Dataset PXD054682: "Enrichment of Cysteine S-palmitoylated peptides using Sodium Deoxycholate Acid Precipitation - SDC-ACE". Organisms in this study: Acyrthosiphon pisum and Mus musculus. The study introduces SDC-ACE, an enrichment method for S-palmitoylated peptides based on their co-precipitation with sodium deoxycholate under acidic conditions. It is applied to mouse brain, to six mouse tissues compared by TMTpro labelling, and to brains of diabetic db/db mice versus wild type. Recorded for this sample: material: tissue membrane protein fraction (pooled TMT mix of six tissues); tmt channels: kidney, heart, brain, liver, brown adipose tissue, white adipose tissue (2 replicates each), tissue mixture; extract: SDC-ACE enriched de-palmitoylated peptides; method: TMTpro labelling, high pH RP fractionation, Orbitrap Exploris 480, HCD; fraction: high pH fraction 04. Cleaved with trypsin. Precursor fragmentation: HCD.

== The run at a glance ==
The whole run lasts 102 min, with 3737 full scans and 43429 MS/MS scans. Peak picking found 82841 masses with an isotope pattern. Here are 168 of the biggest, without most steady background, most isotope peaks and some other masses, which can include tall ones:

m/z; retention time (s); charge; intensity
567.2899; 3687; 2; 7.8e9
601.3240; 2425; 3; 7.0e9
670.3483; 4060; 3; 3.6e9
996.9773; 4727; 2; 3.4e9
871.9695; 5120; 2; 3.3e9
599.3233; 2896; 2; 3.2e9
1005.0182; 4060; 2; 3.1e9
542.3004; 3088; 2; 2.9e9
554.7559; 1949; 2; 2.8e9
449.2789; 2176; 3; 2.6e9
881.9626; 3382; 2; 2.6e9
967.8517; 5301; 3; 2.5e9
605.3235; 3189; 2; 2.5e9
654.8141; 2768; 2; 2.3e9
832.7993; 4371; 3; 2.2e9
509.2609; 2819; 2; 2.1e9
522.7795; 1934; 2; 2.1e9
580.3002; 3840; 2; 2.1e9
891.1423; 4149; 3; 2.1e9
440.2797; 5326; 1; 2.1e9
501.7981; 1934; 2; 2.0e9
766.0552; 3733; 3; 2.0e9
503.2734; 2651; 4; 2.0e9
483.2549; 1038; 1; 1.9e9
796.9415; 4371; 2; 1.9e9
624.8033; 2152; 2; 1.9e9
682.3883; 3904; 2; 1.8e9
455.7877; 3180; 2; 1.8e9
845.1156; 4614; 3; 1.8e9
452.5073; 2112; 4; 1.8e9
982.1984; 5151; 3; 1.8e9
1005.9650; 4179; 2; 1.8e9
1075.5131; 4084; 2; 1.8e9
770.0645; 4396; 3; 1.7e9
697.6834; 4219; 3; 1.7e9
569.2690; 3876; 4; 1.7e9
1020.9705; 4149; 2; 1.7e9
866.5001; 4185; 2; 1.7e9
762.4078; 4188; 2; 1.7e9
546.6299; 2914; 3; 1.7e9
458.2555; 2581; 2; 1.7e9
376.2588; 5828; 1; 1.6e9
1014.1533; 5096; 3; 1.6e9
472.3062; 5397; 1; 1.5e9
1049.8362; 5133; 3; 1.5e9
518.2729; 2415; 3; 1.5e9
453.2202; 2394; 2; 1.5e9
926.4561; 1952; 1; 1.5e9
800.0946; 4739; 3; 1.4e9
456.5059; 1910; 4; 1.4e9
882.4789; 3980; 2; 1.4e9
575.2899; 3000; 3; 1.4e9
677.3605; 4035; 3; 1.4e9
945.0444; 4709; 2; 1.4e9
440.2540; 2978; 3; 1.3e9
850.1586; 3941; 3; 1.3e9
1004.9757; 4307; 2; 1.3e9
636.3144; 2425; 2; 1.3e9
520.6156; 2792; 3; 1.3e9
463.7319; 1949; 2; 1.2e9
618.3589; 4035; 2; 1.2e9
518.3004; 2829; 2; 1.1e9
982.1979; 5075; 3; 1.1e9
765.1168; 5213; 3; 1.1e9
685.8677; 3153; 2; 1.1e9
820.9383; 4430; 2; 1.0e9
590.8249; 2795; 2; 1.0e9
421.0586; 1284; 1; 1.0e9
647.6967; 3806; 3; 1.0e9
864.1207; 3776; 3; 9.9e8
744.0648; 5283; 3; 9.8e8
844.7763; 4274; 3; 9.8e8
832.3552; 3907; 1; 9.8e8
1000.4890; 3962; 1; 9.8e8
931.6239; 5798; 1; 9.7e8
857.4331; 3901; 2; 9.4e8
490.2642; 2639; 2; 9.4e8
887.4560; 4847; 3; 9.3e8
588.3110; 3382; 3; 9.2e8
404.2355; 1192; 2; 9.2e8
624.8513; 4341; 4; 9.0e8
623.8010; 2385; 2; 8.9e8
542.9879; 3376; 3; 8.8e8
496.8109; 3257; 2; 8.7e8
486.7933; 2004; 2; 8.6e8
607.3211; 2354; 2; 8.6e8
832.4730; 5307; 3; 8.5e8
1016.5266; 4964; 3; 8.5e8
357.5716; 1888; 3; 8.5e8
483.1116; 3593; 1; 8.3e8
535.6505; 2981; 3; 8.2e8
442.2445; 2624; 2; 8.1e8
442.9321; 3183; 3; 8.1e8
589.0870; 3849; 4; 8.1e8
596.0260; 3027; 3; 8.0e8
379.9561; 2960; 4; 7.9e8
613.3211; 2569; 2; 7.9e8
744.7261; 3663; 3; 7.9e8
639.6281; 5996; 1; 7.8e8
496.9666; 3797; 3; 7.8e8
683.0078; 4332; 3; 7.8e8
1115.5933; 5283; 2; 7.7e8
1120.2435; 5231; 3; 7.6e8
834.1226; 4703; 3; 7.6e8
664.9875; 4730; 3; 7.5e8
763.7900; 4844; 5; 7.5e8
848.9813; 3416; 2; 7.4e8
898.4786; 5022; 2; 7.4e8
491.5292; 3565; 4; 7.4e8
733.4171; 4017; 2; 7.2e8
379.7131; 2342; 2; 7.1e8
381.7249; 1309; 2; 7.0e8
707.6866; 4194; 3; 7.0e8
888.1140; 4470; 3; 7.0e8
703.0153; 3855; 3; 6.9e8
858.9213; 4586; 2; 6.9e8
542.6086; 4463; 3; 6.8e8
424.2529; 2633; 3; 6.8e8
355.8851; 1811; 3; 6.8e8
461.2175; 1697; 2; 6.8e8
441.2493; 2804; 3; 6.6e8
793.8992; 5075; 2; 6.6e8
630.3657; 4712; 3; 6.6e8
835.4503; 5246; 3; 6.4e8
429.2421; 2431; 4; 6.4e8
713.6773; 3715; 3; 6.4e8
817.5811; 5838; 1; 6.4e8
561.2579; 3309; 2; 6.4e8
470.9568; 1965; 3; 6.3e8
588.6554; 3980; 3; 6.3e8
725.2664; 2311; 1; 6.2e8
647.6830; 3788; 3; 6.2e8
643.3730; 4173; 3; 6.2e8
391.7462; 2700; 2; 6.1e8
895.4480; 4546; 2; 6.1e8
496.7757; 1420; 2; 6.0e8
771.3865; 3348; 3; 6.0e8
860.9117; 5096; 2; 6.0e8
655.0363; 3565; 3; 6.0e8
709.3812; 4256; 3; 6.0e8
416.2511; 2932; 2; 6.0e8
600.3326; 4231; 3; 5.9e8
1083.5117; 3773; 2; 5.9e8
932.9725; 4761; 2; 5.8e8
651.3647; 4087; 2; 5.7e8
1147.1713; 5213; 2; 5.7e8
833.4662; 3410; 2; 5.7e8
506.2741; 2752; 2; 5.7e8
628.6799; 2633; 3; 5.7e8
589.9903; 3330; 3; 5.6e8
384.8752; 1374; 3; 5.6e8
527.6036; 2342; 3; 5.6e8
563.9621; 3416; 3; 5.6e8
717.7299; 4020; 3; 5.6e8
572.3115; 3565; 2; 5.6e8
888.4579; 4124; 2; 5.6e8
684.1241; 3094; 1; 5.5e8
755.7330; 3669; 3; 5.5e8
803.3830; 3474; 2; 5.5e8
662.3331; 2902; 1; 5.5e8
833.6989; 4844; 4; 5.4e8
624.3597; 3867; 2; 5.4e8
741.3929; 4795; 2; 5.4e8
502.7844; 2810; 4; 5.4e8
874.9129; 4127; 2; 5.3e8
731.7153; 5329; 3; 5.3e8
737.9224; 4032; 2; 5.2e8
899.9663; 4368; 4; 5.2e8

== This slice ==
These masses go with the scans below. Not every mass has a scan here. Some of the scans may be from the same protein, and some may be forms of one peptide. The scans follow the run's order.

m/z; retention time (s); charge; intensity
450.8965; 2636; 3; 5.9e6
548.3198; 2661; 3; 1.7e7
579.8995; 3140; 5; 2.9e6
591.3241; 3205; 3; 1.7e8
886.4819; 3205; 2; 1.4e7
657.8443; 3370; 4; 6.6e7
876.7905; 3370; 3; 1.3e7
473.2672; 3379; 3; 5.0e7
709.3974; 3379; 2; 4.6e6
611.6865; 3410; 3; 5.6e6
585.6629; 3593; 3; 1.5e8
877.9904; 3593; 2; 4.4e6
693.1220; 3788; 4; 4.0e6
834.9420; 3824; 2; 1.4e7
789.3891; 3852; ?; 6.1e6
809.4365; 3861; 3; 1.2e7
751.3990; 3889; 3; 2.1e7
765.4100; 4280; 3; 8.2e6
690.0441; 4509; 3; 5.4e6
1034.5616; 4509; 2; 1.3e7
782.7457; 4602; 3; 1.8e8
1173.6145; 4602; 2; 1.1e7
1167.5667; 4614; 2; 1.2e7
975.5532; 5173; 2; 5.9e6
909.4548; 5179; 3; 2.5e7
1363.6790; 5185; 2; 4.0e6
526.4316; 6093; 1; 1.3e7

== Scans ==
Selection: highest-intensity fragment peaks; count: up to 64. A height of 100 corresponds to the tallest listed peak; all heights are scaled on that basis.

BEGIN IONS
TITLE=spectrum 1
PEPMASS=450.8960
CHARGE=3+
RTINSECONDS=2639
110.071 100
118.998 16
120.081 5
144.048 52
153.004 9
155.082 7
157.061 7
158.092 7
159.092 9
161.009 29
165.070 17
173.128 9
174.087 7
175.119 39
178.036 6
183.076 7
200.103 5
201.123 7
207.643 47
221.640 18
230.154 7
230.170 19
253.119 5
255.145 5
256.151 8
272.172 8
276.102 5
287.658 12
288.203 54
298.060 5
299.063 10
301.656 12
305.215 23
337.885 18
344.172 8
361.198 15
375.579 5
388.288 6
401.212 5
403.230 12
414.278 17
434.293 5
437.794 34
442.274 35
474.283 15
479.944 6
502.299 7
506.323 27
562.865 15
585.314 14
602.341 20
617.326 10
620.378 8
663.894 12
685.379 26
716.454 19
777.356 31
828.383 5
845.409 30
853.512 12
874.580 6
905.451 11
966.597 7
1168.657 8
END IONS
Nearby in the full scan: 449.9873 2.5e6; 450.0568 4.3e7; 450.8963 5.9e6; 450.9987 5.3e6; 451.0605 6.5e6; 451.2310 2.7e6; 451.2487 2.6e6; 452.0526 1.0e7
What it could be:
- [TMTpro]-HC[Carbamidomethyl]M[Oxidation]QLWR, very strong
From: UDP-N-acetylglucosamine--peptide N-acetylglucosaminyltransferase 110 kDa subunit (Ogt, Q8CGY8)
Matched peaks: 110.071 = immonium H, 175.119 = y1, 442.274 = b1, 845.409 = y6-CH4SO, 685.379 = y5-CH4SO, 305.215 = tag ion, 602.341 = y4, 221.640 = b1++, 414.278 = a1, 361.198 = y2, 474.283 = y3, 585.314 = y4-NH3, 301.656 = b2++, 159.092 = immonium W, 344.172 = y2-NH3, 158.092 = y1-NH3

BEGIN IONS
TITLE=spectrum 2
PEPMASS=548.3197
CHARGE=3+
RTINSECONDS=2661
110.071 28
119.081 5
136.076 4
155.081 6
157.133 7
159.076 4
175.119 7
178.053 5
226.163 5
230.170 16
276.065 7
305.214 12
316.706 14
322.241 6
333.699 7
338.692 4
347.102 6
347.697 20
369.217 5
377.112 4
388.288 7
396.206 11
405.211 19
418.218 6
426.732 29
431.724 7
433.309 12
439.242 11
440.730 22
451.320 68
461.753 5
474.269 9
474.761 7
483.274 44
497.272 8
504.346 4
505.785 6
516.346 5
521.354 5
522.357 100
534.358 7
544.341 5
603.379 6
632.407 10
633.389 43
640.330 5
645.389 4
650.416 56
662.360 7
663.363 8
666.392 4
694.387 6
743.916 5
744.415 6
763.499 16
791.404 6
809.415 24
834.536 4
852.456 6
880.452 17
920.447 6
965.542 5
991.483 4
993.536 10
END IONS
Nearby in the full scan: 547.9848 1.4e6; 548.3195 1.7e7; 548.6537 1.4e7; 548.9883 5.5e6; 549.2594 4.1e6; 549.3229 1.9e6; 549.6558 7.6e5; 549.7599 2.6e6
What it could be:
- [TMTpro]-KTC[Carbamidomethyl]DALQAK[TMTpro], strong
- K[TMTpro]TC[Carbamidomethyl]DALQAK[TMTpro], very weak
Positional isomers that this scan does not fully resolve.
From: NAD(P) transhydrogenase, mitochondrial (Nnt, Q61941)
Matched peaks (first sequence): 522.357 = y2, 451.320 = y1, 650.416 = y3, 633.389 = y3-NH3, 809.415 = b4, 440.730 = b5++, 347.697 = b3++, 405.211 = b4++, 880.452 = b5, 763.499 = y4, 433.309 = b1, 305.214 = tag ion, 396.206 = b4-H2O++, 632.407 = y3-H2O, 993.536 = b6, 497.272 = b6++, 431.724 = b5-H2O++, 276.065 = internal C[Carbamidomethyl]D, 534.358 = b2, 791.404 = b4-H2O, 694.387 = b3, 347.102 = internal C[Carbamidomethyl]DA, 852.456 = a5, 516.346 = b2-H2O, 965.542 = a6, 226.163 = y1++, 666.392 = a3, 338.692 = b3-H2O++, 504.346 = y2-H2O, 834.536 = y5, 377.112 = internal TC[Carbamidomethyl]D

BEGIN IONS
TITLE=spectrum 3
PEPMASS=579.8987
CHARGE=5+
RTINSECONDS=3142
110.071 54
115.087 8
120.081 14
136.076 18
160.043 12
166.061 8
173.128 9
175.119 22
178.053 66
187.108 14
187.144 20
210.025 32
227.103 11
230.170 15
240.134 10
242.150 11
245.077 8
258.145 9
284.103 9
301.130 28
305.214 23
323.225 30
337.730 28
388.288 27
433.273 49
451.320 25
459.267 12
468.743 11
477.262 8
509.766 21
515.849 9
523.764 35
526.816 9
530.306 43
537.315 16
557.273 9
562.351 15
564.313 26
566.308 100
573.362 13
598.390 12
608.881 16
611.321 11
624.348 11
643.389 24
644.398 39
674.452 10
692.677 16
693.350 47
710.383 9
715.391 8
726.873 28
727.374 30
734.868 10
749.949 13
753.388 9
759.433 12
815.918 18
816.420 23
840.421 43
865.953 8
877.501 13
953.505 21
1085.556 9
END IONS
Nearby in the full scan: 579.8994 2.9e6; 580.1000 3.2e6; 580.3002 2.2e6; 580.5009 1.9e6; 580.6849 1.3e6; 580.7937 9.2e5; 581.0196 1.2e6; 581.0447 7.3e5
What it could be:
- [TMTpro]-QMEK[TMTpro]DETVSDC[Carbamidomethyl]SPHIANIGR, strong
From: F-actin-capping protein subunit beta (Capzb, P47757)
Matched peaks: 110.071 = immonium H, 433.273 = b1, 693.350 = b3, 530.306 = y5, 727.374 = b7-NH3++, 564.313 = b2, 643.389 = y6, 305.214 = tag ion, 175.119 = y1, 877.501 = y8, 459.267 = y4

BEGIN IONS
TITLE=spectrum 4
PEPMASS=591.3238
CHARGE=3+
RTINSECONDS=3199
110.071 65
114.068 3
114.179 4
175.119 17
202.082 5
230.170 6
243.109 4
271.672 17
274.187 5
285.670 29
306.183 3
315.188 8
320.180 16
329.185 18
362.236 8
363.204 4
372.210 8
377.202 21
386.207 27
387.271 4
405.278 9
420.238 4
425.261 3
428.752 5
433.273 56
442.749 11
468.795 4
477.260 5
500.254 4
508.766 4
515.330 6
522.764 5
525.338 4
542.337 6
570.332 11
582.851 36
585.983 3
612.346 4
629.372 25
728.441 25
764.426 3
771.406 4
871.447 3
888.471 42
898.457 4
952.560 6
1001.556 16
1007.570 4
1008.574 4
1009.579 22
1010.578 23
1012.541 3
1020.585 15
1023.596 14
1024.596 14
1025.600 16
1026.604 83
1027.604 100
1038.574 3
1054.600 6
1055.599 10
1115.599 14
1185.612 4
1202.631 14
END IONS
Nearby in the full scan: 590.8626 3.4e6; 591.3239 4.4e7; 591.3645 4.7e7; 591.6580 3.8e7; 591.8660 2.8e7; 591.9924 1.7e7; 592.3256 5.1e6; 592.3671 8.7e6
What it could be:
- [TMTpro]-GAHSNLC[Carbamidomethyl]VNQIVR, very strong
From: Isovaleryl-CoA dehydrogenase, mitochondrial (Ivd, Q9JHI5)
Matched peaks: 110.071 = immonium H, 433.273 = b2, 888.471 = y7, 285.670 = b3++, 386.207 = b5++, 728.441 = y6, 629.372 = y5, 377.202 = b5-H2O++, 329.185 = b4++, 175.119 = y1, 1001.556 = y8, 320.180 = b4-H2O++, 1202.631 = y10, 1115.599 = y9, 570.332 = b3, 442.749 = b6++, 405.278 = a2, 362.236 = b1, 315.188 = y5++, 542.337 = a3, 515.330 = y4, 202.082 = internal SN, 274.187 = y2, 522.764 = b7++, 387.271 = y3, 771.406 = b5, 243.109 = internal NQ, 1185.612 = y10-NH3, 612.346 = y5-NH3, 871.447 = y7-NH3

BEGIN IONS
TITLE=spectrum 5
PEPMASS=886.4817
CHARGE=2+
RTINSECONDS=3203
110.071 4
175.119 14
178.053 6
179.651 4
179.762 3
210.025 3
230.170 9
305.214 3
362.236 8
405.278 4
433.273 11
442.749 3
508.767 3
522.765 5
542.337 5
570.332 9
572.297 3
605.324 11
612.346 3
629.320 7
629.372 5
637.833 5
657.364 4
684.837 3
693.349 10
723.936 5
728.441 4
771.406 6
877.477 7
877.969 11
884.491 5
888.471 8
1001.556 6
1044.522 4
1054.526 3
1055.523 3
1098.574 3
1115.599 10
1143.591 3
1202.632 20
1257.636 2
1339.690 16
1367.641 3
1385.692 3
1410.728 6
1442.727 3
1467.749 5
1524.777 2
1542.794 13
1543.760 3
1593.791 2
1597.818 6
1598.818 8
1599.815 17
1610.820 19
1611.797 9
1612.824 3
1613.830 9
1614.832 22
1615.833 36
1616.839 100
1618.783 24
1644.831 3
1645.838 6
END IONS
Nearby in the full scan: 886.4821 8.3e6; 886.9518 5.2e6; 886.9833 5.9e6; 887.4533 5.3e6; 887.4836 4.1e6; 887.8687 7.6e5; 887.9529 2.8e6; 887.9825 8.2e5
The same neutral mass as scan 4, in a different charge state and at about the same time. Shared peaks include scan 4's b7++, y1, y5, y6, y7, y8, y9 and y10.
What it could be:
- [TMTpro]-GAHSNLC[Carbamidomethyl]VNQIVR, very strong
From: Isovaleryl-CoA dehydrogenase, mitochondrial (Ivd, Q9JHI5)
Matched peaks: 1202.632 = y10, 1339.690 = y11, 175.119 = y1, 877.969 = parent-NH3++, 433.273 = b2, 693.349 = b10++, 1115.599 = y9, 570.332 = b3, 362.236 = b1, 888.471 = y7, 877.477 = parent-H2O++, 629.320 = b9++, 771.406 = b5, 1410.728 = y12, 1001.556 = y8, 522.765 = b7++, 884.491 = b6, 629.372 = y5, 542.337 = a3, 405.278 = a2, 728.441 = y6, 110.071 = immonium H, 1044.522 = b7, 657.364 = b4, 305.214 = tag ion, 442.749 = b6++, 572.297 = b8++, 684.837 = b10-NH3++, 1385.692 = b10, 1143.591 = b8, 1098.574 = y9-NH3, 612.346 = y5-NH3, 1257.636 = b9

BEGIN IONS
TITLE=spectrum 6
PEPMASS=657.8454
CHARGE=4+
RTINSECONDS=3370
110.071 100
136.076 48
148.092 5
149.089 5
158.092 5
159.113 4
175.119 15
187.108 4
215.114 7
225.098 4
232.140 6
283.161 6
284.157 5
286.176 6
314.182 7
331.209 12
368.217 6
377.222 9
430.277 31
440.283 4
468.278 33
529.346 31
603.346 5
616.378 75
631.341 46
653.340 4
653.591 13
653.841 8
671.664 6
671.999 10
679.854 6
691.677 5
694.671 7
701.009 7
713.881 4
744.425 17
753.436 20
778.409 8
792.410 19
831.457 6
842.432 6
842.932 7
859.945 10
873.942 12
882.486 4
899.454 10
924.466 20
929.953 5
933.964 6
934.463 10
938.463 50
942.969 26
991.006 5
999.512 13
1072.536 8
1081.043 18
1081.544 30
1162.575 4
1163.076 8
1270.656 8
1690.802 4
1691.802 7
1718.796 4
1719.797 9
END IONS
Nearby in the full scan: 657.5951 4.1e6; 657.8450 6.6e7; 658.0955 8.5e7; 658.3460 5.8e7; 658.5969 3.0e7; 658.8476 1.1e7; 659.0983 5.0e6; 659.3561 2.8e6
What it could be:
- [TMTpro]-YYLSNQERPQYEHSVVVGR, very strong
From: SEC14-like protein 4 (Sec14l4, Q8R0F9)
Matched peaks: 110.071 = immonium H, 616.378 = y6, 938.463 = b12++, 136.076 = immonium Y, 631.341 = b2, 468.278 = b1, 529.346 = y5, 430.277 = y4, 1081.544 = y18++ isotope, 942.969 = y16++, 753.436 = y7, 792.410 = b10++, 1081.043 = y18++, 744.425 = b3, 175.119 = y1, 999.512 = y17++, 653.591 = parent-NH3++++, 331.209 = y3, 873.942 = b11++, 899.454 = y15++, 934.463 = y16-NH3++, 671.999 = b13+++ isotope, 377.222 = y7++, 653.841 = parent-NH3++++ isotope, 1072.536 = y18-NH3++, 1270.656 = y11, 778.409 = y13++, 215.114 = y2-NH3, 314.182 = y3-NH3, 842.932 = y14++ isotope, 232.140 = y2, 831.457 = b4, 671.664 = b13+++, 368.217 = y7-H2O++, 679.854 = b8++, 933.964 = y16-H2O++, 842.432 = y14++, 286.176 = internal SVV, 929.953 = b12-NH3++, 158.092 = y1-NH3, 991.006 = y17-NH3++, 603.346 = a2, 440.283 = a1, 225.098 = internal HS, 159.113 = internal SV-CO, 653.340 = parent-H2O++++, 187.108 = internal SV, 882.486 = y8, 713.881 = y12++

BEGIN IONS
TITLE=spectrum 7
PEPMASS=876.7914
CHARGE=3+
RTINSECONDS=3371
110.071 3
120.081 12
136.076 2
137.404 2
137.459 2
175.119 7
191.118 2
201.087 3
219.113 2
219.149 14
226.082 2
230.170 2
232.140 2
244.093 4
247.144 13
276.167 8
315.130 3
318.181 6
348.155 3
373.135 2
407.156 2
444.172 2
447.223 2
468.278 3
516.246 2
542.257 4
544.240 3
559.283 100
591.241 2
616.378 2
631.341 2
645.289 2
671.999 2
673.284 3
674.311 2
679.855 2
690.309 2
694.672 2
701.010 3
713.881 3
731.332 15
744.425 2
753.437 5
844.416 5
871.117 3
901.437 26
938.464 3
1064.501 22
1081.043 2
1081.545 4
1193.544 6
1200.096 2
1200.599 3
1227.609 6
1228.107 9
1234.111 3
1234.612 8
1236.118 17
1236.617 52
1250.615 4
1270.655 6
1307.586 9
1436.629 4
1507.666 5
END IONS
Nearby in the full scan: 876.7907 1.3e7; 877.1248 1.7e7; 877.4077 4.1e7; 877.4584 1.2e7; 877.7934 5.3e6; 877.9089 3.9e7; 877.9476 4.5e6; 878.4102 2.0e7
The same neutral mass as scan 6, in a different charge state and at about the same time. The peaks in common include that scan's b12++, y1, y2, y6, y7, y11, y12++ and y18++.
What it could be:
- [TMTpro]-YYLSNQERPQYEHSVVVGR, strong
From: SEC14-like protein 4 (Sec14l4, Q8R0F9)
Matched peaks: 175.119 = y1, 1270.655 = y11, 753.437 = y7, 1081.545 = y18++ isotope, 938.464 = b12++, 110.071 = immonium H, 871.117 = parent-NH3+++, 468.278 = b1, 713.881 = y12++, 631.341 = b2, 136.076 = immonium Y, 1081.043 = y18++, 744.425 = b3, 232.140 = y2, 616.378 = y6, 679.855 = b8++

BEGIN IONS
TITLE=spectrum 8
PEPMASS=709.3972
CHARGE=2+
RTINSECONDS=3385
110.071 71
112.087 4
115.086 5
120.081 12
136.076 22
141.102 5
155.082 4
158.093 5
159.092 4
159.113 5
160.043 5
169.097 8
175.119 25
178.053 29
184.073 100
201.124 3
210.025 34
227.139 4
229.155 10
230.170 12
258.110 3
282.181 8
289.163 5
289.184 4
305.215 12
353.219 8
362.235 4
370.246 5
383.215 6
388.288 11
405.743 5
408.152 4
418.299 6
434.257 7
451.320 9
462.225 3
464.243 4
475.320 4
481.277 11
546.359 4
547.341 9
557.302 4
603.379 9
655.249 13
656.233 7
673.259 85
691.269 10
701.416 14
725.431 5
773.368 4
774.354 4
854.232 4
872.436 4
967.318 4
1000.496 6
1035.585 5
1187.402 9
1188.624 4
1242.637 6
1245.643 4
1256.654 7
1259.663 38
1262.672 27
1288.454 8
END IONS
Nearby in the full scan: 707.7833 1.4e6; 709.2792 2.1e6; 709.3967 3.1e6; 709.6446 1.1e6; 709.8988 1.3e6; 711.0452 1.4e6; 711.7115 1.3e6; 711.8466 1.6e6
What it could be:
- [TMTpro]-LQVGGFEHAR, very strong
From: Mitochondrial thiamine pyrophosphate carrier (Slc25a19, Q9DAM5)
Matched peaks: 110.071 = immonium H, 175.119 = y1, 120.081 = immonium F, 305.215 = tag ion, 383.215 = y3, 1000.496 = y9, 418.299 = b1, 158.093 = y1-NH3, 1035.585 = b7, 773.368 = y7, 546.359 = b2, 872.436 = y8, 112.087 = immonium R-NH3

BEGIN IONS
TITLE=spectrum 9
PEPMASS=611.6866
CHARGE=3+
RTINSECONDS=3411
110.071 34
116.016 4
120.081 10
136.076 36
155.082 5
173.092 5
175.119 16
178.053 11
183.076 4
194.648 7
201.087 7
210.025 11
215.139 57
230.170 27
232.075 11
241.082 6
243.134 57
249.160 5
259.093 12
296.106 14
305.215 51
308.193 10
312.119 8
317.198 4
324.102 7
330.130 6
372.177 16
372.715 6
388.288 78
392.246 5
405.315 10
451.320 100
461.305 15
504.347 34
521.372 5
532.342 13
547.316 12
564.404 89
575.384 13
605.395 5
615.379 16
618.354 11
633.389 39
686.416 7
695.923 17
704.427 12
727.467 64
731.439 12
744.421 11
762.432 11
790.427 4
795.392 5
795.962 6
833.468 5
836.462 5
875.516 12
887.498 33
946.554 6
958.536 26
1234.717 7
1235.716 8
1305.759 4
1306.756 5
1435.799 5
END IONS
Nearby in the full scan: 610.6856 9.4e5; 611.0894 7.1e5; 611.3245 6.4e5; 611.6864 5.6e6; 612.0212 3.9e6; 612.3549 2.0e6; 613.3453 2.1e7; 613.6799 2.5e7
What it could be:
- LEEAK[TMTpro]AC[Carbamidomethyl]YLK[TMTpro], very strong
From: UDP-N-acetylglucosamine--peptide N-acetylglucosaminyltransferase 110 kDa subunit (Ogt, Q8CGY8)
Matched peaks: 451.320 = y1, 564.404 = y2, 727.467 = y3, 243.134 = b2, 215.139 = a2, 305.215 = tag ion, 633.389 = internal EAK[TMTpro], 136.076 = immonium Y, 504.347 = internal AK[TMTpro], 887.498 = y4, 958.536 = y5, 695.923 = y6++, 372.177 = b3, 615.379 = internal EAK[TMTpro]-H2O, 296.106 = internal C[Carbamidomethyl]Y-CO, 575.384 = internal AK[TMTpro]A, 731.439 = y7++, 704.427 = internal EAK[TMTpro]A, 259.093 = internal EE, 875.516 = b5, 762.432 = internal EEAK[TMTpro], 232.075 = internal AC[Carbamidomethyl], 312.119 = internal EEA-H2O, 201.087 = internal EA, 324.102 = internal C[Carbamidomethyl]Y, 330.130 = internal EEA, 946.554 = b6, 241.082 = internal EE-H2O, 795.962 = y8++, 173.092 = internal EA-CO, 183.076 = internal EA-H2O

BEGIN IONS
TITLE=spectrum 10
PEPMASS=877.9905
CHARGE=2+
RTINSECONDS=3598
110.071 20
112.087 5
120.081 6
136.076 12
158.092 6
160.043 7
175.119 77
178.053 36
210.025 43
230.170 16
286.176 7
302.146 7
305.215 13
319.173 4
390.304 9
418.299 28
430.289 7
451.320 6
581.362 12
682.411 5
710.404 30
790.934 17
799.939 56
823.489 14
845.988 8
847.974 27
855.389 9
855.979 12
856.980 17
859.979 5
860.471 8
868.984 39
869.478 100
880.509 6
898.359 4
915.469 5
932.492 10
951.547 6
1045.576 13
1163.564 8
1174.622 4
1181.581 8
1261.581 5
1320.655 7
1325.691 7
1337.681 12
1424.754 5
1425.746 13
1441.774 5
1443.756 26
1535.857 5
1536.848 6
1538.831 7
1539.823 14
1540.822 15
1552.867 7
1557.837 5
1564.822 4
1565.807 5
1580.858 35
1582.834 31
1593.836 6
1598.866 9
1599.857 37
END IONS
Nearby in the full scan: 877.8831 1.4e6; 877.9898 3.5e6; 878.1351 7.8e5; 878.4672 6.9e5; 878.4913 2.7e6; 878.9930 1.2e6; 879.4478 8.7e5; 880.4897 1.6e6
What it could be:
- [TMTpro]-LYEIGAGTSEVRR, very strong
From: Isovaleryl-CoA dehydrogenase, mitochondrial (Ivd, Q9JHI5)
Matched peaks: 869.478 = parent-NH3++, 175.119 = y1, 868.984 = parent-H2O++, 1580.858 = b12, 710.404 = b3, 418.299 = b1, 790.934 = b12++, 823.489 = b4, 305.215 = tag ion, 1045.576 = y10, 581.362 = b2, 136.076 = immonium Y, 1337.681 = y12, 932.492 = y9, 390.304 = a1, 1320.655 = y12-NH3, 1325.691 = b10, 1552.867 = a12, 430.289 = y3, 158.092 = y1-NH3, 951.547 = b6, 880.509 = b5, 682.411 = a3, 1424.754 = b11, 112.087 = immonium R-NH3, 915.469 = y9-NH3, 1174.622 = y11

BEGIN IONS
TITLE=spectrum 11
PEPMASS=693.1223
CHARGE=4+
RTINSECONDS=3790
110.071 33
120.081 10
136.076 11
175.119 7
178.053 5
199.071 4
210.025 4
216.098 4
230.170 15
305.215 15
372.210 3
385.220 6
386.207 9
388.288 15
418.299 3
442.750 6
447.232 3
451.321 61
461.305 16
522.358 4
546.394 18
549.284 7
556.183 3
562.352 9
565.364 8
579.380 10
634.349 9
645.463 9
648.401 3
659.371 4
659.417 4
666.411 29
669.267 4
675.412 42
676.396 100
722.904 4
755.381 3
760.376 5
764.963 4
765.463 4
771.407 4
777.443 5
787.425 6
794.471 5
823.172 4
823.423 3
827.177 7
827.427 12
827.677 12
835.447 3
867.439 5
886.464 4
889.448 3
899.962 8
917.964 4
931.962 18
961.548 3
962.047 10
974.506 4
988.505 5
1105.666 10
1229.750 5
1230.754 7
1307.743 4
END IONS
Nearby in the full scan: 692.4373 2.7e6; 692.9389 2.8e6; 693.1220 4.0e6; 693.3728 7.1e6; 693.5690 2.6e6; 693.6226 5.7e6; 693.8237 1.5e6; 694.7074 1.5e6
What it could be:
- IK[TMTpro]VC[Carbamidomethyl]EM[Oxidation]LLHEC[Carbamidomethyl]ELQSQK[TMTpro], very strong
From: SEC14-like protein 4 (Sec14l4, Q8R0F9)
Matched peaks: 451.321 = y1, 110.071 = immonium H, 666.411 = y3, 546.394 = b2, 931.962 = b12++, 305.215 = tag ion, 579.380 = y2, 562.352 = y2-NH3, 645.463 = b3, 787.425 = b10++, 777.443 = y4-NH3, 988.505 = b13++, 867.439 = b11++, 794.471 = y4, 722.904 = b9++, 1307.743 = b8, 556.183 = internal HEC[Carbamidomethyl]E, 648.401 = y3-H2O

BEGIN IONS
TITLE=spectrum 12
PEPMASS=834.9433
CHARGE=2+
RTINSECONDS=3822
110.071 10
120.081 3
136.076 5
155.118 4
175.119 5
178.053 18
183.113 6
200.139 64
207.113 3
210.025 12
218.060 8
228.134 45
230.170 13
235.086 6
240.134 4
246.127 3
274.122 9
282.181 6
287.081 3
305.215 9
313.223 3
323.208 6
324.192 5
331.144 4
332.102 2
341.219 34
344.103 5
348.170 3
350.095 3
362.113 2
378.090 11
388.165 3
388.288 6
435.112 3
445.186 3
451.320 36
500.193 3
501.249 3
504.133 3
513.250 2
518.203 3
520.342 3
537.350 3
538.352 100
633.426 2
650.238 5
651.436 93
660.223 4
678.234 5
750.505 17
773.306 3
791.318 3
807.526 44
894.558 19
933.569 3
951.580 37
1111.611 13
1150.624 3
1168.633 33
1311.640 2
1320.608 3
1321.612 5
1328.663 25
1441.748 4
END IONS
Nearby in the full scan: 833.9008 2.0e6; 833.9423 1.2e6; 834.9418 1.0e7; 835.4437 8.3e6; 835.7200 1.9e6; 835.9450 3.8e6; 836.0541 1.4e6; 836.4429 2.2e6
What it could be:
- NLLC[Carbamidomethyl]GC[Carbamidomethyl]GSGVISK[TMTpro], very strong
From: Mitochondrial thiamine pyrophosphate carrier (Slc25a19, Q9DAM5)
Matched peaks: 538.352 = y2, 651.436 = y3, 200.139 = a2, 228.134 = b2, 807.526 = y5, 951.580 = y7, 451.320 = y1, 341.219 = b3, 1168.633 = y9, 1328.663 = y10, 894.558 = y6, 750.505 = y4, 1111.611 = y8, 378.090 = internal C[Carbamidomethyl]GC[Carbamidomethyl], 305.215 = tag ion, 274.122 = internal LC[Carbamidomethyl], 218.060 = internal C[Carbamidomethyl]G, 323.208 = b3-H2O, 324.192 = b3-NH3, 1441.748 = y11, 331.144 = internal LC[Carbamidomethyl]G, 933.569 = y7-H2O, 501.249 = b4, 246.127 = internal LC[Carbamidomethyl]-CO, 435.112 = internal C[Carbamidomethyl]GC[Carbamidomethyl]G, 313.223 = a3, 1150.624 = y9-H2O, 520.342 = y2-H2O, 633.426 = y3-H2O, 1311.640 = y10-NH3, 362.113 = internal GC[Carbamidomethyl]GS

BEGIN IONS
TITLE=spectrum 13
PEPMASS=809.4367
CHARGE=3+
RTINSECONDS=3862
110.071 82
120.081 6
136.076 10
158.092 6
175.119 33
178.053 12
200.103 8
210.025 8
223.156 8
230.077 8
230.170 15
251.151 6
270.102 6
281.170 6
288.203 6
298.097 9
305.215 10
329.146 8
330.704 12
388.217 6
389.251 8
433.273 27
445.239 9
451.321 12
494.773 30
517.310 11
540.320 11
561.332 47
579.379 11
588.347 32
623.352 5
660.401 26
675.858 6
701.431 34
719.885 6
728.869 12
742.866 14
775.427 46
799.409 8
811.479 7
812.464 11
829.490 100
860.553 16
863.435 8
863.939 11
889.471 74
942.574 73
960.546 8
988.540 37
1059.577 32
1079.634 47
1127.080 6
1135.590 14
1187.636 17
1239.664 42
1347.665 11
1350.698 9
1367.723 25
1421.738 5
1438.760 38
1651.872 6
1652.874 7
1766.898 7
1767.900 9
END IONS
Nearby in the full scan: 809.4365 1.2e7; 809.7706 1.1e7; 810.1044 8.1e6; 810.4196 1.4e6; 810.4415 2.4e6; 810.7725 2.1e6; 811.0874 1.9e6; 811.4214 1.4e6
What it could be:
- [TMTpro]-QQVDNVAQC[Carbamidomethyl]HIQLAQTLR, very strong
From: Proline-serine-threonine phosphatase-interacting protein 2 (Pstpip2, Q99M15)
Matched peaks: 829.490 = y7, 110.071 = immonium H, 889.471 = b5, 942.574 = y8, 1079.634 = y9, 561.332 = b2, 775.427 = b4, 1239.664 = y10, 1438.760 = y12, 988.540 = b6, 701.431 = y6, 175.119 = y1, 1059.577 = b7, 588.347 = y5, 433.273 = b1, 660.401 = b3, 1367.723 = y11, 1187.636 = b8, 742.866 = b10++, 812.464 = y7-NH3, 517.310 = y4, 863.939 = b12++ isotope, 1347.665 = b9, 540.320 = y9++, 305.215 = tag ion, 1767.900 = y15 isotope, 298.097 = internal C[Carbamidomethyl]H, 1350.698 = y11-NH3, 863.435 = b12++, 230.077 = internal DN, 200.103 = internal AQ, 223.156 = internal HI-CO, 960.546 = a6, 799.409 = b11++, 329.146 = internal VDN, 389.251 = y3, 1766.898 = y15, 811.479 = y7-H2O, 1652.874 = y14 isotope, 719.885 = y12++, 251.151 = internal HI, 288.203 = y2, 158.092 = y1-NH3, 270.102 = internal C[Carbamidomethyl]H-CO, 1651.872 = y14, 675.858 = y11-NH3++, 1421.738 = y12-NH3

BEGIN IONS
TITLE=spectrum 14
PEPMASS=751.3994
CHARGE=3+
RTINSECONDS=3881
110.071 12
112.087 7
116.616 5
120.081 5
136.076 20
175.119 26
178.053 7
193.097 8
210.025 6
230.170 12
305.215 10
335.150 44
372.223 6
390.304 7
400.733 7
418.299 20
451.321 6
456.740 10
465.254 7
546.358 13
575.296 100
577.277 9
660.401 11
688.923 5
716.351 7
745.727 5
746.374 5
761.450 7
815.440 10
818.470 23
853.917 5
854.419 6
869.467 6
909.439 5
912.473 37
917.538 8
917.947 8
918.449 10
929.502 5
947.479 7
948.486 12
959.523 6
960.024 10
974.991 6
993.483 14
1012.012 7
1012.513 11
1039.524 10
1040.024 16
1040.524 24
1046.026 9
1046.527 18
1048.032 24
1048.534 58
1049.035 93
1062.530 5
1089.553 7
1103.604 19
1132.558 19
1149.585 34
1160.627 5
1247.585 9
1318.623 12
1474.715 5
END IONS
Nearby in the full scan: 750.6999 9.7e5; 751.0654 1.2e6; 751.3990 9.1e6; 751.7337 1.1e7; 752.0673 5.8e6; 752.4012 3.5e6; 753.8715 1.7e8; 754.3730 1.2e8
What it could be:
- [TMTpro]-LQNTGVADGYPVRLEC[Carbamidomethyl]R, very strong
From: Palladin (Palld, Q9ET54)
Matched peaks: 575.296 = y9++, 335.150 = y2, 912.473 = y7-NH3, 1149.585 = y9, 175.119 = y1, 818.470 = b5, 136.076 = immonium Y, 418.299 = b1, 1103.604 = b8, 1132.558 = y9-NH3, 546.358 = b2, 1318.623 = y11-NH3, 660.401 = b3, 918.449 = y16++ isotope, 960.024 = b15++ isotope, 456.740 = y7-NH3++, 305.215 = tag ion, 577.277 = y4, 1247.585 = y10-NH3, 917.538 = b6, 917.947 = y16++, 716.351 = y5-NH3, 112.087 = immonium R-NH3, 465.254 = y7++, 390.304 = a1, 761.450 = b4, 854.419 = y15++ isotope, 959.523 = b15++, 746.374 = y13++, 909.439 = y16-NH3++, 1474.715 = y13-NH3, 745.727 = parent-NH3+++, 853.917 = y15++, 929.502 = y7, 1160.627 = b9

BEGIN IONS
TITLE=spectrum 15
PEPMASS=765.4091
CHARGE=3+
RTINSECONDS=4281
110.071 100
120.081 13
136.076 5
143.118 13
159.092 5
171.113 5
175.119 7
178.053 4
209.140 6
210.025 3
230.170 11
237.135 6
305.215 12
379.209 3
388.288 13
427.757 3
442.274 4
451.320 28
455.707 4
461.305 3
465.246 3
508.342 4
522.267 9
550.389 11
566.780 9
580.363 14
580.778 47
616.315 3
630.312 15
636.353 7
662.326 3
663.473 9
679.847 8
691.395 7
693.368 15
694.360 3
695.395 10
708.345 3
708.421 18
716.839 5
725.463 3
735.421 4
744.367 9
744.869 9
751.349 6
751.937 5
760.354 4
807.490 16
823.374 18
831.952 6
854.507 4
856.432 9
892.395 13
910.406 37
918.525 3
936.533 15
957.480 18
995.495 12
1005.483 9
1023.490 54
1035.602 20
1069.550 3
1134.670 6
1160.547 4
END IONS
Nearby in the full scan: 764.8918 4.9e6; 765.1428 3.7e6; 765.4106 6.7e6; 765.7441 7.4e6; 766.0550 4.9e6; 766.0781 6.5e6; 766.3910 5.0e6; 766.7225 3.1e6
What it could be:
- [TMTpro]-GC[Carbamidomethyl]WDSIHVVEVQEK[TMTpro], very strong
From: F-actin-capping protein subunit beta (Capzb, P47757)
Matched peaks: 110.071 = immonium H, 1023.490 = b6, 580.778 = b7++, 910.406 = b5, 451.320 = y1, 1035.602 = y6, 823.374 = b4, 708.421 = y3, 807.490 = y4, 630.312 = b8++, 936.533 = y5, 580.363 = y2, 892.395 = b5-H2O, 995.495 = a6, 305.215 = tag ion, 1005.483 = b6-H2O, 744.869 = b10++ isotope, 522.267 = b2, 744.367 = b10++, 679.847 = b9++, 691.395 = y3-NH3, 209.140 = internal HV-CO, 1134.670 = y7, 237.135 = internal HV, 159.092 = immonium W, 1160.547 = b7, 708.345 = b3, 465.246 = internal HVVE, 918.525 = y5-H2O

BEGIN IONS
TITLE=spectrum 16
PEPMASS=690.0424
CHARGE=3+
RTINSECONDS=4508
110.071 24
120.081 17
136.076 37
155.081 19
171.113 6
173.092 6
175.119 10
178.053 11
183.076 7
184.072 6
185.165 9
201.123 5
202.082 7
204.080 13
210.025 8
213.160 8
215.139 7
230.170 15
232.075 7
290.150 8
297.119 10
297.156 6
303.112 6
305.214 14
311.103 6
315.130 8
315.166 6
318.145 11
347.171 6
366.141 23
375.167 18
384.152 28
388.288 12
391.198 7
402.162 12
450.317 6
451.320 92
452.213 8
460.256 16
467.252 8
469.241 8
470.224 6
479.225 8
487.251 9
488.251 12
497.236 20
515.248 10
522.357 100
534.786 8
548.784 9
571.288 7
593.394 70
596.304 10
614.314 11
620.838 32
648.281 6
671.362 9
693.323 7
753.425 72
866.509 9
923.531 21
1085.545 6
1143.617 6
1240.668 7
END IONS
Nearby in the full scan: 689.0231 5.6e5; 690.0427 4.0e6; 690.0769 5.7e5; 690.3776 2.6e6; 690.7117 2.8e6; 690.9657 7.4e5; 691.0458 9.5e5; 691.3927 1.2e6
What it could be:
- EANSIVITPGYGLC[Carbamidomethyl]AAK[TMTpro], very strong
From: NAD(P) transhydrogenase, mitochondrial (Nnt, Q61941)
Matched peaks: 522.357 = y2, 451.320 = y1, 753.425 = y4, 593.394 = y3, 136.076 = immonium Y, 620.838 = y9++, 384.152 = b4-H2O, 923.531 = y6, 497.236 = b5-H2O, 155.081 = internal PG, 375.167 = internal PGYG, 305.214 = tag ion, 204.080 = internal C[Carbamidomethyl]A-CO, 488.251 = internal PGYGL, 402.162 = b4, 318.145 = internal PGY, 614.314 = b6, 297.119 = b3-H2O, 515.248 = b5, 596.304 = b6-H2O, 866.509 = y5, 487.251 = a5, 185.165 = internal IV-CO, 671.362 = y10++, 213.160 = internal IV, 315.130 = b3, 232.075 = internal C[Carbamidomethyl]A, 215.139 = internal IT, 183.076 = b2-H2O, 1240.668 = y9, 202.082 = internal NS, 391.198 = internal GYGL, 648.281 = internal PGYGLC[Carbamidomethyl], 315.166 = internal NSI, 173.092 = a2, 171.113 = internal GL, 297.156 = internal NSI-H2O, 1143.617 = y8, 184.072 = internal NS-H2O, 303.112 = internal C[Carbamidomethyl]AA, 201.123 = internal SI

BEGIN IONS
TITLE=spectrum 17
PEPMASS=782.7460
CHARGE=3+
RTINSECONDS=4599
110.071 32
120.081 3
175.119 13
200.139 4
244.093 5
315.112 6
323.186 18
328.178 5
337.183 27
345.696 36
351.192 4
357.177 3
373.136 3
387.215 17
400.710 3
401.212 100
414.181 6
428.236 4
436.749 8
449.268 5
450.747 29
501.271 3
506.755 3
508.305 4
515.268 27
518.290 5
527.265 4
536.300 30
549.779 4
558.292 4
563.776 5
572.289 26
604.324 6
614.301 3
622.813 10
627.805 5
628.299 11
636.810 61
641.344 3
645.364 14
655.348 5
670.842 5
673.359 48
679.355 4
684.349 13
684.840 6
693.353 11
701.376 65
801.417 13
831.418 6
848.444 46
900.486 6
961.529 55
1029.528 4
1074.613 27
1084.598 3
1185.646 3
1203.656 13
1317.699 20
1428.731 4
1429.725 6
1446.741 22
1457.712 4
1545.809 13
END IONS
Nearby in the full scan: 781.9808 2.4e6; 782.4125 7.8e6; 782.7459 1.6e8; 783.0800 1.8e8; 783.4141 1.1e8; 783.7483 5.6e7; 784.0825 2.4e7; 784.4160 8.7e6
What it could be:
- [TMTpro]-GSSHQVENEILFPGC[Carbamidomethyl]VLR, very strong
From: SEC14-like protein 4 (Sec14l4, Q8R0F9)
Matched peaks: 401.212 = b5++, 701.376 = y6, 636.810 = b9++, 961.529 = y8, 673.359 = b4, 848.444 = y7, 110.071 = immonium H, 536.300 = b3, 450.747 = b6++, 337.183 = b4++, 515.268 = b7++, 1074.613 = y9, 572.289 = b8++, 1446.741 = y12, 1317.699 = y11, 645.364 = a4, 684.349 = y6-NH3, 801.417 = b5, 175.119 = y1, 1203.656 = y10, 1545.809 = y13, 628.299 = b9-NH3++, 693.353 = b10++, 1429.725 = y12-NH3, 900.486 = b6, 604.324 = y5, 414.181 = internal PGC[Carbamidomethyl]V, 315.112 = internal PGC[Carbamidomethyl], 831.418 = y7-NH3, 684.840 = b10-NH3++, 518.290 = b3-H2O, 563.776 = b8-NH3++, 449.268 = b2, 627.805 = b9-H2O++, 244.093 = internal EN, 328.178 = b4-H2O++, 655.348 = b4-H2O, 508.305 = a3, 527.265 = internal PGC[Carbamidomethyl]VL, 1029.528 = b7, 1428.731 = y12-H2O, 351.192 = y6++, 357.177 = internal QVE, 1185.646 = y10-H2O, 373.136 = internal ENE, 506.755 = b7-NH3++, 120.081 = immonium F

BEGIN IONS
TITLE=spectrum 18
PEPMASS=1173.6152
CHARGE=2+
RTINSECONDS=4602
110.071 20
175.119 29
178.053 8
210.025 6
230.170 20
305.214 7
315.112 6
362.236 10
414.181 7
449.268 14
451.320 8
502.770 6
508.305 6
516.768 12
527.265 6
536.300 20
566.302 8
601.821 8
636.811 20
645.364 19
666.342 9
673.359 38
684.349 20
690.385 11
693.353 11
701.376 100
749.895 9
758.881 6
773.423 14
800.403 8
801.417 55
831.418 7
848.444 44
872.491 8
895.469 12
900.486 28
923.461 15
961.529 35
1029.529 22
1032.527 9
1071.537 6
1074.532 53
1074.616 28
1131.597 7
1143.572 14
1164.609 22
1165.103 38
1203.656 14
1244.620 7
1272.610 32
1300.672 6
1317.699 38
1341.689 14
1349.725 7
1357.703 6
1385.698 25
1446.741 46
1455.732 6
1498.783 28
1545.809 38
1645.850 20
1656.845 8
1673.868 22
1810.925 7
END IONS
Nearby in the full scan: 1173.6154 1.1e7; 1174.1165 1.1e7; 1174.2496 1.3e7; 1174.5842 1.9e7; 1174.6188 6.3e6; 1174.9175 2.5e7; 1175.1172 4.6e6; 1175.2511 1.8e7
Same neutral mass as scan 17, in a different charge state and at about the same time. The peaks in common include that scan's y6, y7, y8, y9, y10, y11, y12 and y13.
What it could be:
- [TMTpro]-GSSHQVENEILFPGC[Carbamidomethyl]VLR, very strong
From: SEC14-like protein 4 (Sec14l4, Q8R0F9)
Matched peaks: 701.376 = y6, 801.417 = b5, 1446.741 = y12, 848.444 = y7, 673.359 = b4, 1545.809 = y13, 1317.699 = y11, 1165.103 = parent-NH3++, 961.529 = y8, 1272.610 = b9, 175.119 = y1, 1074.616 = y9, 1498.783 = b11, 900.486 = b6, 1385.698 = b10, 1673.868 = y14, 1029.529 = b7, 1164.609 = parent-H2O++, 684.349 = y6-NH3, 110.071 = immonium H, 536.300 = b3, 1645.850 = b12, 636.811 = b9++, 645.364 = a4, 1143.572 = b8, 449.268 = b2, 1203.656 = y10, 773.423 = a5, 693.353 = b10++, 362.236 = b1, 749.895 = b11++, 1656.845 = y14-NH3, 872.491 = a6, 831.418 = y7-NH3, 414.181 = internal PGC[Carbamidomethyl]V, 1810.925 = y15, 305.214 = tag ion, 1244.620 = a9, 508.305 = a3, 315.112 = internal PGC[Carbamidomethyl], 527.265 = internal PGC[Carbamidomethyl]VL, 1357.703 = a10, 1300.672 = y11-NH3

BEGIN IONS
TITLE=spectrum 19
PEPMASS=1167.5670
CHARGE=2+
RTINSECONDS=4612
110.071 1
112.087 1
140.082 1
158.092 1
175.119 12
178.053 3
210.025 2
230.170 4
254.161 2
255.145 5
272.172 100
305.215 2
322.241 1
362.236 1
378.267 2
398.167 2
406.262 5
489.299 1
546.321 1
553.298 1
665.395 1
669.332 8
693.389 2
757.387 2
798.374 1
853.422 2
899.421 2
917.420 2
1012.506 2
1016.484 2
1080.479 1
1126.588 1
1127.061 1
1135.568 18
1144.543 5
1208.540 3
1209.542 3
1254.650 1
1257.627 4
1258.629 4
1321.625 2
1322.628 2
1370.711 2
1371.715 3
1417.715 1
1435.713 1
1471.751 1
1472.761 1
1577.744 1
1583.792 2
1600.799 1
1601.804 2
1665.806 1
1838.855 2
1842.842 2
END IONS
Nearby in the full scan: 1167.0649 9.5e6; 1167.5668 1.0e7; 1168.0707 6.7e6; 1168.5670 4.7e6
What it could be:
- [TMTpro]-TM[Oxidation]GFC[Carbamidomethyl]YQILTEPNADPR selected as M+1, strong
From: Importin-7 (Ipo7, Q9EPL8)
Matched peaks: 272.172 = y2, 175.119 = y1, 669.332 = y6, 255.145 = y2-NH3, 406.262 = b1, 1144.543 = b7-CH4SO, 1258.629 = b8-CH4SO isotope, 1257.627 = b8-CH4SO, 1209.542 = b7 isotope, 1371.715 = b9-CH4SO isotope, 1208.540 = b7, 1601.804 = b11-CH4SO isotope, 853.422 = b5-CH4SO, 1370.711 = b9-CH4SO, 378.267 = a1, 1322.628 = b8 isotope, 305.215 = tag ion, 254.161 = y2-H2O, 1012.506 = y9, 899.421 = y8, 693.389 = b4-CH4SO, 398.167 = internal PNAD, 1016.484 = b6-CH4SO, 1321.625 = b8, 757.387 = b4, 917.420 = b5, 1472.761 = b10-CH4SO isotope, 798.374 = y7, 489.299 = b2-CH4SO, 1471.751 = b10-CH4SO, 158.092 = y1-NH3, 546.321 = b3-CH4SO, 553.298 = b2, 1600.799 = b11-CH4SO, 112.087 = immonium R-NH3, 1080.479 = b6

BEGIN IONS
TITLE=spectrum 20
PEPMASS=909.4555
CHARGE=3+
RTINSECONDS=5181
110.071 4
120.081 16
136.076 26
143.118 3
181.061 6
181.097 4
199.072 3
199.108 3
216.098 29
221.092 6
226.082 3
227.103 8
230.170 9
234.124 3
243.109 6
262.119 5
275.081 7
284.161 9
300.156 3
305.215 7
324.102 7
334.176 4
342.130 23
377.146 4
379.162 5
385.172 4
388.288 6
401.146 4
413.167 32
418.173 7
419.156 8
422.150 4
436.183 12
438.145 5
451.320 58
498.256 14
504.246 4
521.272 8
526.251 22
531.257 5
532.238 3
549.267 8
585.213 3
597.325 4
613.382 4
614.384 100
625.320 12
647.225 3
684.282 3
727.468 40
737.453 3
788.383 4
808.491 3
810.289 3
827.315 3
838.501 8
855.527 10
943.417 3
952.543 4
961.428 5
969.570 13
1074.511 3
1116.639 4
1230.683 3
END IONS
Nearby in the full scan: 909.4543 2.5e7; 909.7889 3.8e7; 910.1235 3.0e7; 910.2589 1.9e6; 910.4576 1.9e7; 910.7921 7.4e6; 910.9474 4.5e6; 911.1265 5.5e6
What it could be:
- SQYGLPEDAIVYC[Carbamidomethyl]NFNQLYK[TMTpro], very strong
From: UDP-N-acetylglucosamine--peptide N-acetylglucosaminyltransferase 110 kDa subunit (Ogt, Q8CGY8)
Matched peaks: 614.384 = y2, 451.320 = y1, 727.468 = y3, 413.167 = internal PEDA, 216.098 = b2, 136.076 = immonium Y, 342.130 = internal PED, 526.251 = internal PEDAI, 120.081 = immonium F, 969.570 = y5, 436.183 = b4, 625.320 = internal PEDAIV, 855.527 = y4, 521.272 = a5, 227.103 = internal PE, 549.267 = b5, 838.501 = y4-NH3, 419.156 = b4-NH3, 275.081 = internal C[Carbamidomethyl]N, 324.102 = internal YC[Carbamidomethyl], 305.215 = tag ion, 418.173 = b4-H2O, 221.092 = internal YG, 243.109 = internal NQ, 961.428 = b9, 262.119 = internal NF, 531.257 = b5-H2O, 379.162 = b3, 438.145 = internal YC[Carbamidomethyl]N, 422.150 = internal C[Carbamidomethyl]NF, 952.543 = y5-NH3, 1116.639 = y6, 334.176 = internal YGL, 585.213 = internal YC[Carbamidomethyl]NF, 1074.511 = b10, 199.108 = internal PE-CO, 300.156 = internal DAI, 199.072 = b2-NH3, 234.124 = internal NF-CO, 1230.683 = y7, 943.417 = b9-H2O, 532.238 = b5-NH3

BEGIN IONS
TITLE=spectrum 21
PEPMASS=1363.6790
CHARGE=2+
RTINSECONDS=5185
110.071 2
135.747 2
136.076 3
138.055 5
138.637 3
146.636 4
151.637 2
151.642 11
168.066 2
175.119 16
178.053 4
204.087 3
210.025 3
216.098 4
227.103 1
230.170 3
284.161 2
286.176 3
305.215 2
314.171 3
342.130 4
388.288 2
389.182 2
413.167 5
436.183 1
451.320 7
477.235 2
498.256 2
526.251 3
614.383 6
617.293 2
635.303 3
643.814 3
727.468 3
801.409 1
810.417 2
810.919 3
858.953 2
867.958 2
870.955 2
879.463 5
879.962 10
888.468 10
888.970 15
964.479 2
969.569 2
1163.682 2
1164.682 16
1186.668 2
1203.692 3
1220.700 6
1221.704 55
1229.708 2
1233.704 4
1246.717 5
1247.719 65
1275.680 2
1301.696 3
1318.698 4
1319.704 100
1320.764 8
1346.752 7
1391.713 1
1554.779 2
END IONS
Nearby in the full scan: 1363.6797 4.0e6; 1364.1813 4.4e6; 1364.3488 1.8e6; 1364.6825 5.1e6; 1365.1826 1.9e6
The same neutral mass as scan 20, at another charge and at about the same time. The peaks in common include scan 20's b2, b4, y1, y2, y3 and y5.
What it could be:
- SQYGLPEDAIVYC[Carbamidomethyl]NFNQLYK[TMTpro], weak
From: UDP-N-acetylglucosamine--peptide N-acetylglucosaminyltransferase 110 kDa subunit (Ogt, Q8CGY8), if the peptide is right
Matched peaks: 451.320 = y1, 614.383 = y2, 216.098 = b2, 727.468 = y3, 136.076 = immonium Y, 305.215 = tag ion, 969.569 = y5, 436.183 = b4

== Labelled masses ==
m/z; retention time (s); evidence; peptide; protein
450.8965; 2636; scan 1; [TMTpro]-HC[Carbamidomethyl]M[Oxidation]QLWR; Ogt
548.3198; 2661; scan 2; [TMTpro]-KTC[Carbamidomethyl]DALQAK[TMTpro] (site uncertain); Nnt
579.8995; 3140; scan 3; [TMTpro]-QMEK[TMTpro]DETVSDC[Carbamidomethyl]SPHIANIGR; Capzb
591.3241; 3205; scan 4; [TMTpro]-GAHSNLC[Carbamidomethyl]VNQIVR; Ivd
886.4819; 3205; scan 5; [TMTpro]-GAHSNLC[Carbamidomethyl]VNQIVR; Ivd
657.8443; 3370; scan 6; [TMTpro]-YYLSNQERPQYEHSVVVGR; Sec14l4
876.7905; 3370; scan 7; [TMTpro]-YYLSNQERPQYEHSVVVGR; Sec14l4
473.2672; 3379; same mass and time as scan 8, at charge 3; [TMTpro]-LQVGGFEHAR; Slc25a19
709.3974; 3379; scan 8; [TMTpro]-LQVGGFEHAR; Slc25a19
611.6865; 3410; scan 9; LEEAK[TMTpro]AC[Carbamidomethyl]YLK[TMTpro]; Ogt
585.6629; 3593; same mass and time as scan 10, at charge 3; [TMTpro]-LYEIGAGTSEVRR; Ivd
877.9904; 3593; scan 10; [TMTpro]-LYEIGAGTSEVRR; Ivd
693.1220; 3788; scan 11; IK[TMTpro]VC[Carbamidomethyl]EM[Oxidation]LLHEC[Carbamidomethyl]ELQSQK[TMTpro]; Sec14l4
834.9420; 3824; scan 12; NLLC[Carbamidomethyl]GC[Carbamidomethyl]GSGVISK[TMTpro]; Slc25a19
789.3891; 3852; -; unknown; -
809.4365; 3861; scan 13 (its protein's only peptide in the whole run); [TMTpro]-QQVDNVAQC[Carbamidomethyl]HIQLAQTLR; Pstpip2 (rests on one peptide)
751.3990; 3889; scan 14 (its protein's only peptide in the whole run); [TMTpro]-LQNTGVADGYPVRLEC[Carbamidomethyl]R; Palld (rests on one peptide)
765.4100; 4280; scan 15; [TMTpro]-GC[Carbamidomethyl]WDSIHVVEVQEK[TMTpro]; Capzb
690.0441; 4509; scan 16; EANSIVITPGYGLC[Carbamidomethyl]AAK[TMTpro]; Nnt
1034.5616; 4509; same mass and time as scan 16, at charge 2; EANSIVITPGYGLC[Carbamidomethyl]AAK[TMTpro]; Nnt
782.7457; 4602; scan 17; [TMTpro]-GSSHQVENEILFPGC[Carbamidomethyl]VLR; Sec14l4
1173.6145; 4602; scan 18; [TMTpro]-GSSHQVENEILFPGC[Carbamidomethyl]VLR; Sec14l4
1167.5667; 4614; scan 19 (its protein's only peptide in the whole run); [TMTpro]-TM[Oxidation]GFC[Carbamidomethyl]YQILTEPNADPR selected as M+1; Ipo7 (rests on one peptide)
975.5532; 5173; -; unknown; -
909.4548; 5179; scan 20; SQYGLPEDAIVYC[Carbamidomethyl]NFNQLYK[TMTpro]; Ogt
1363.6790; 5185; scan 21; SQYGLPEDAIVYC[Carbamidomethyl]NFNQLYK[TMTpro] (uncertain); Ogt, if the peptide is right
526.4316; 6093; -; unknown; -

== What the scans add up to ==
- Scans 1, 9 and 20: 3 peptides of UDP-N-acetylglucosamine--peptide N-acetylglucosaminyltransferase 110 kDa subunit (Ogt, Q8CGY8). These scans cover residues 43-49, 173-182 and 833-852 of its 1046 residues. Scan 21 may belong here too.
- Scans 2 and 16: 2 peptides of NAD(P) transhydrogenase, mitochondrial (Nnt, Q61941). These scans cover residues 923-939 and 1071-1079 of its 1086 residues.
- Scans 3 and 15: 2 peptides of F-actin-capping protein subunit beta (Capzb, P47757). These scans cover residues 146-159 and 196-215 of its 277 residues.
- Scans 4, 5 and 10: 2 peptides of Isovaleryl-CoA dehydrogenase, mitochondrial (Ivd, Q9JHI5). These scans cover residues 128-140 and 400-412 of its 424 residues.
- Scans 6, 7, 11, 17 and 18: 3 peptides of SEC14-like protein 4 (Sec14l4, Q8R0F9). These scans cover residues 125-141 and 268-304 of its 403 residues.
- Scans 8 and 12: 2 peptides of Mitochondrial thiamine pyrophosphate carrier (Slc25a19, Q9DAM5). These scans cover residues 219-231 and 244-253 of its 318 residues.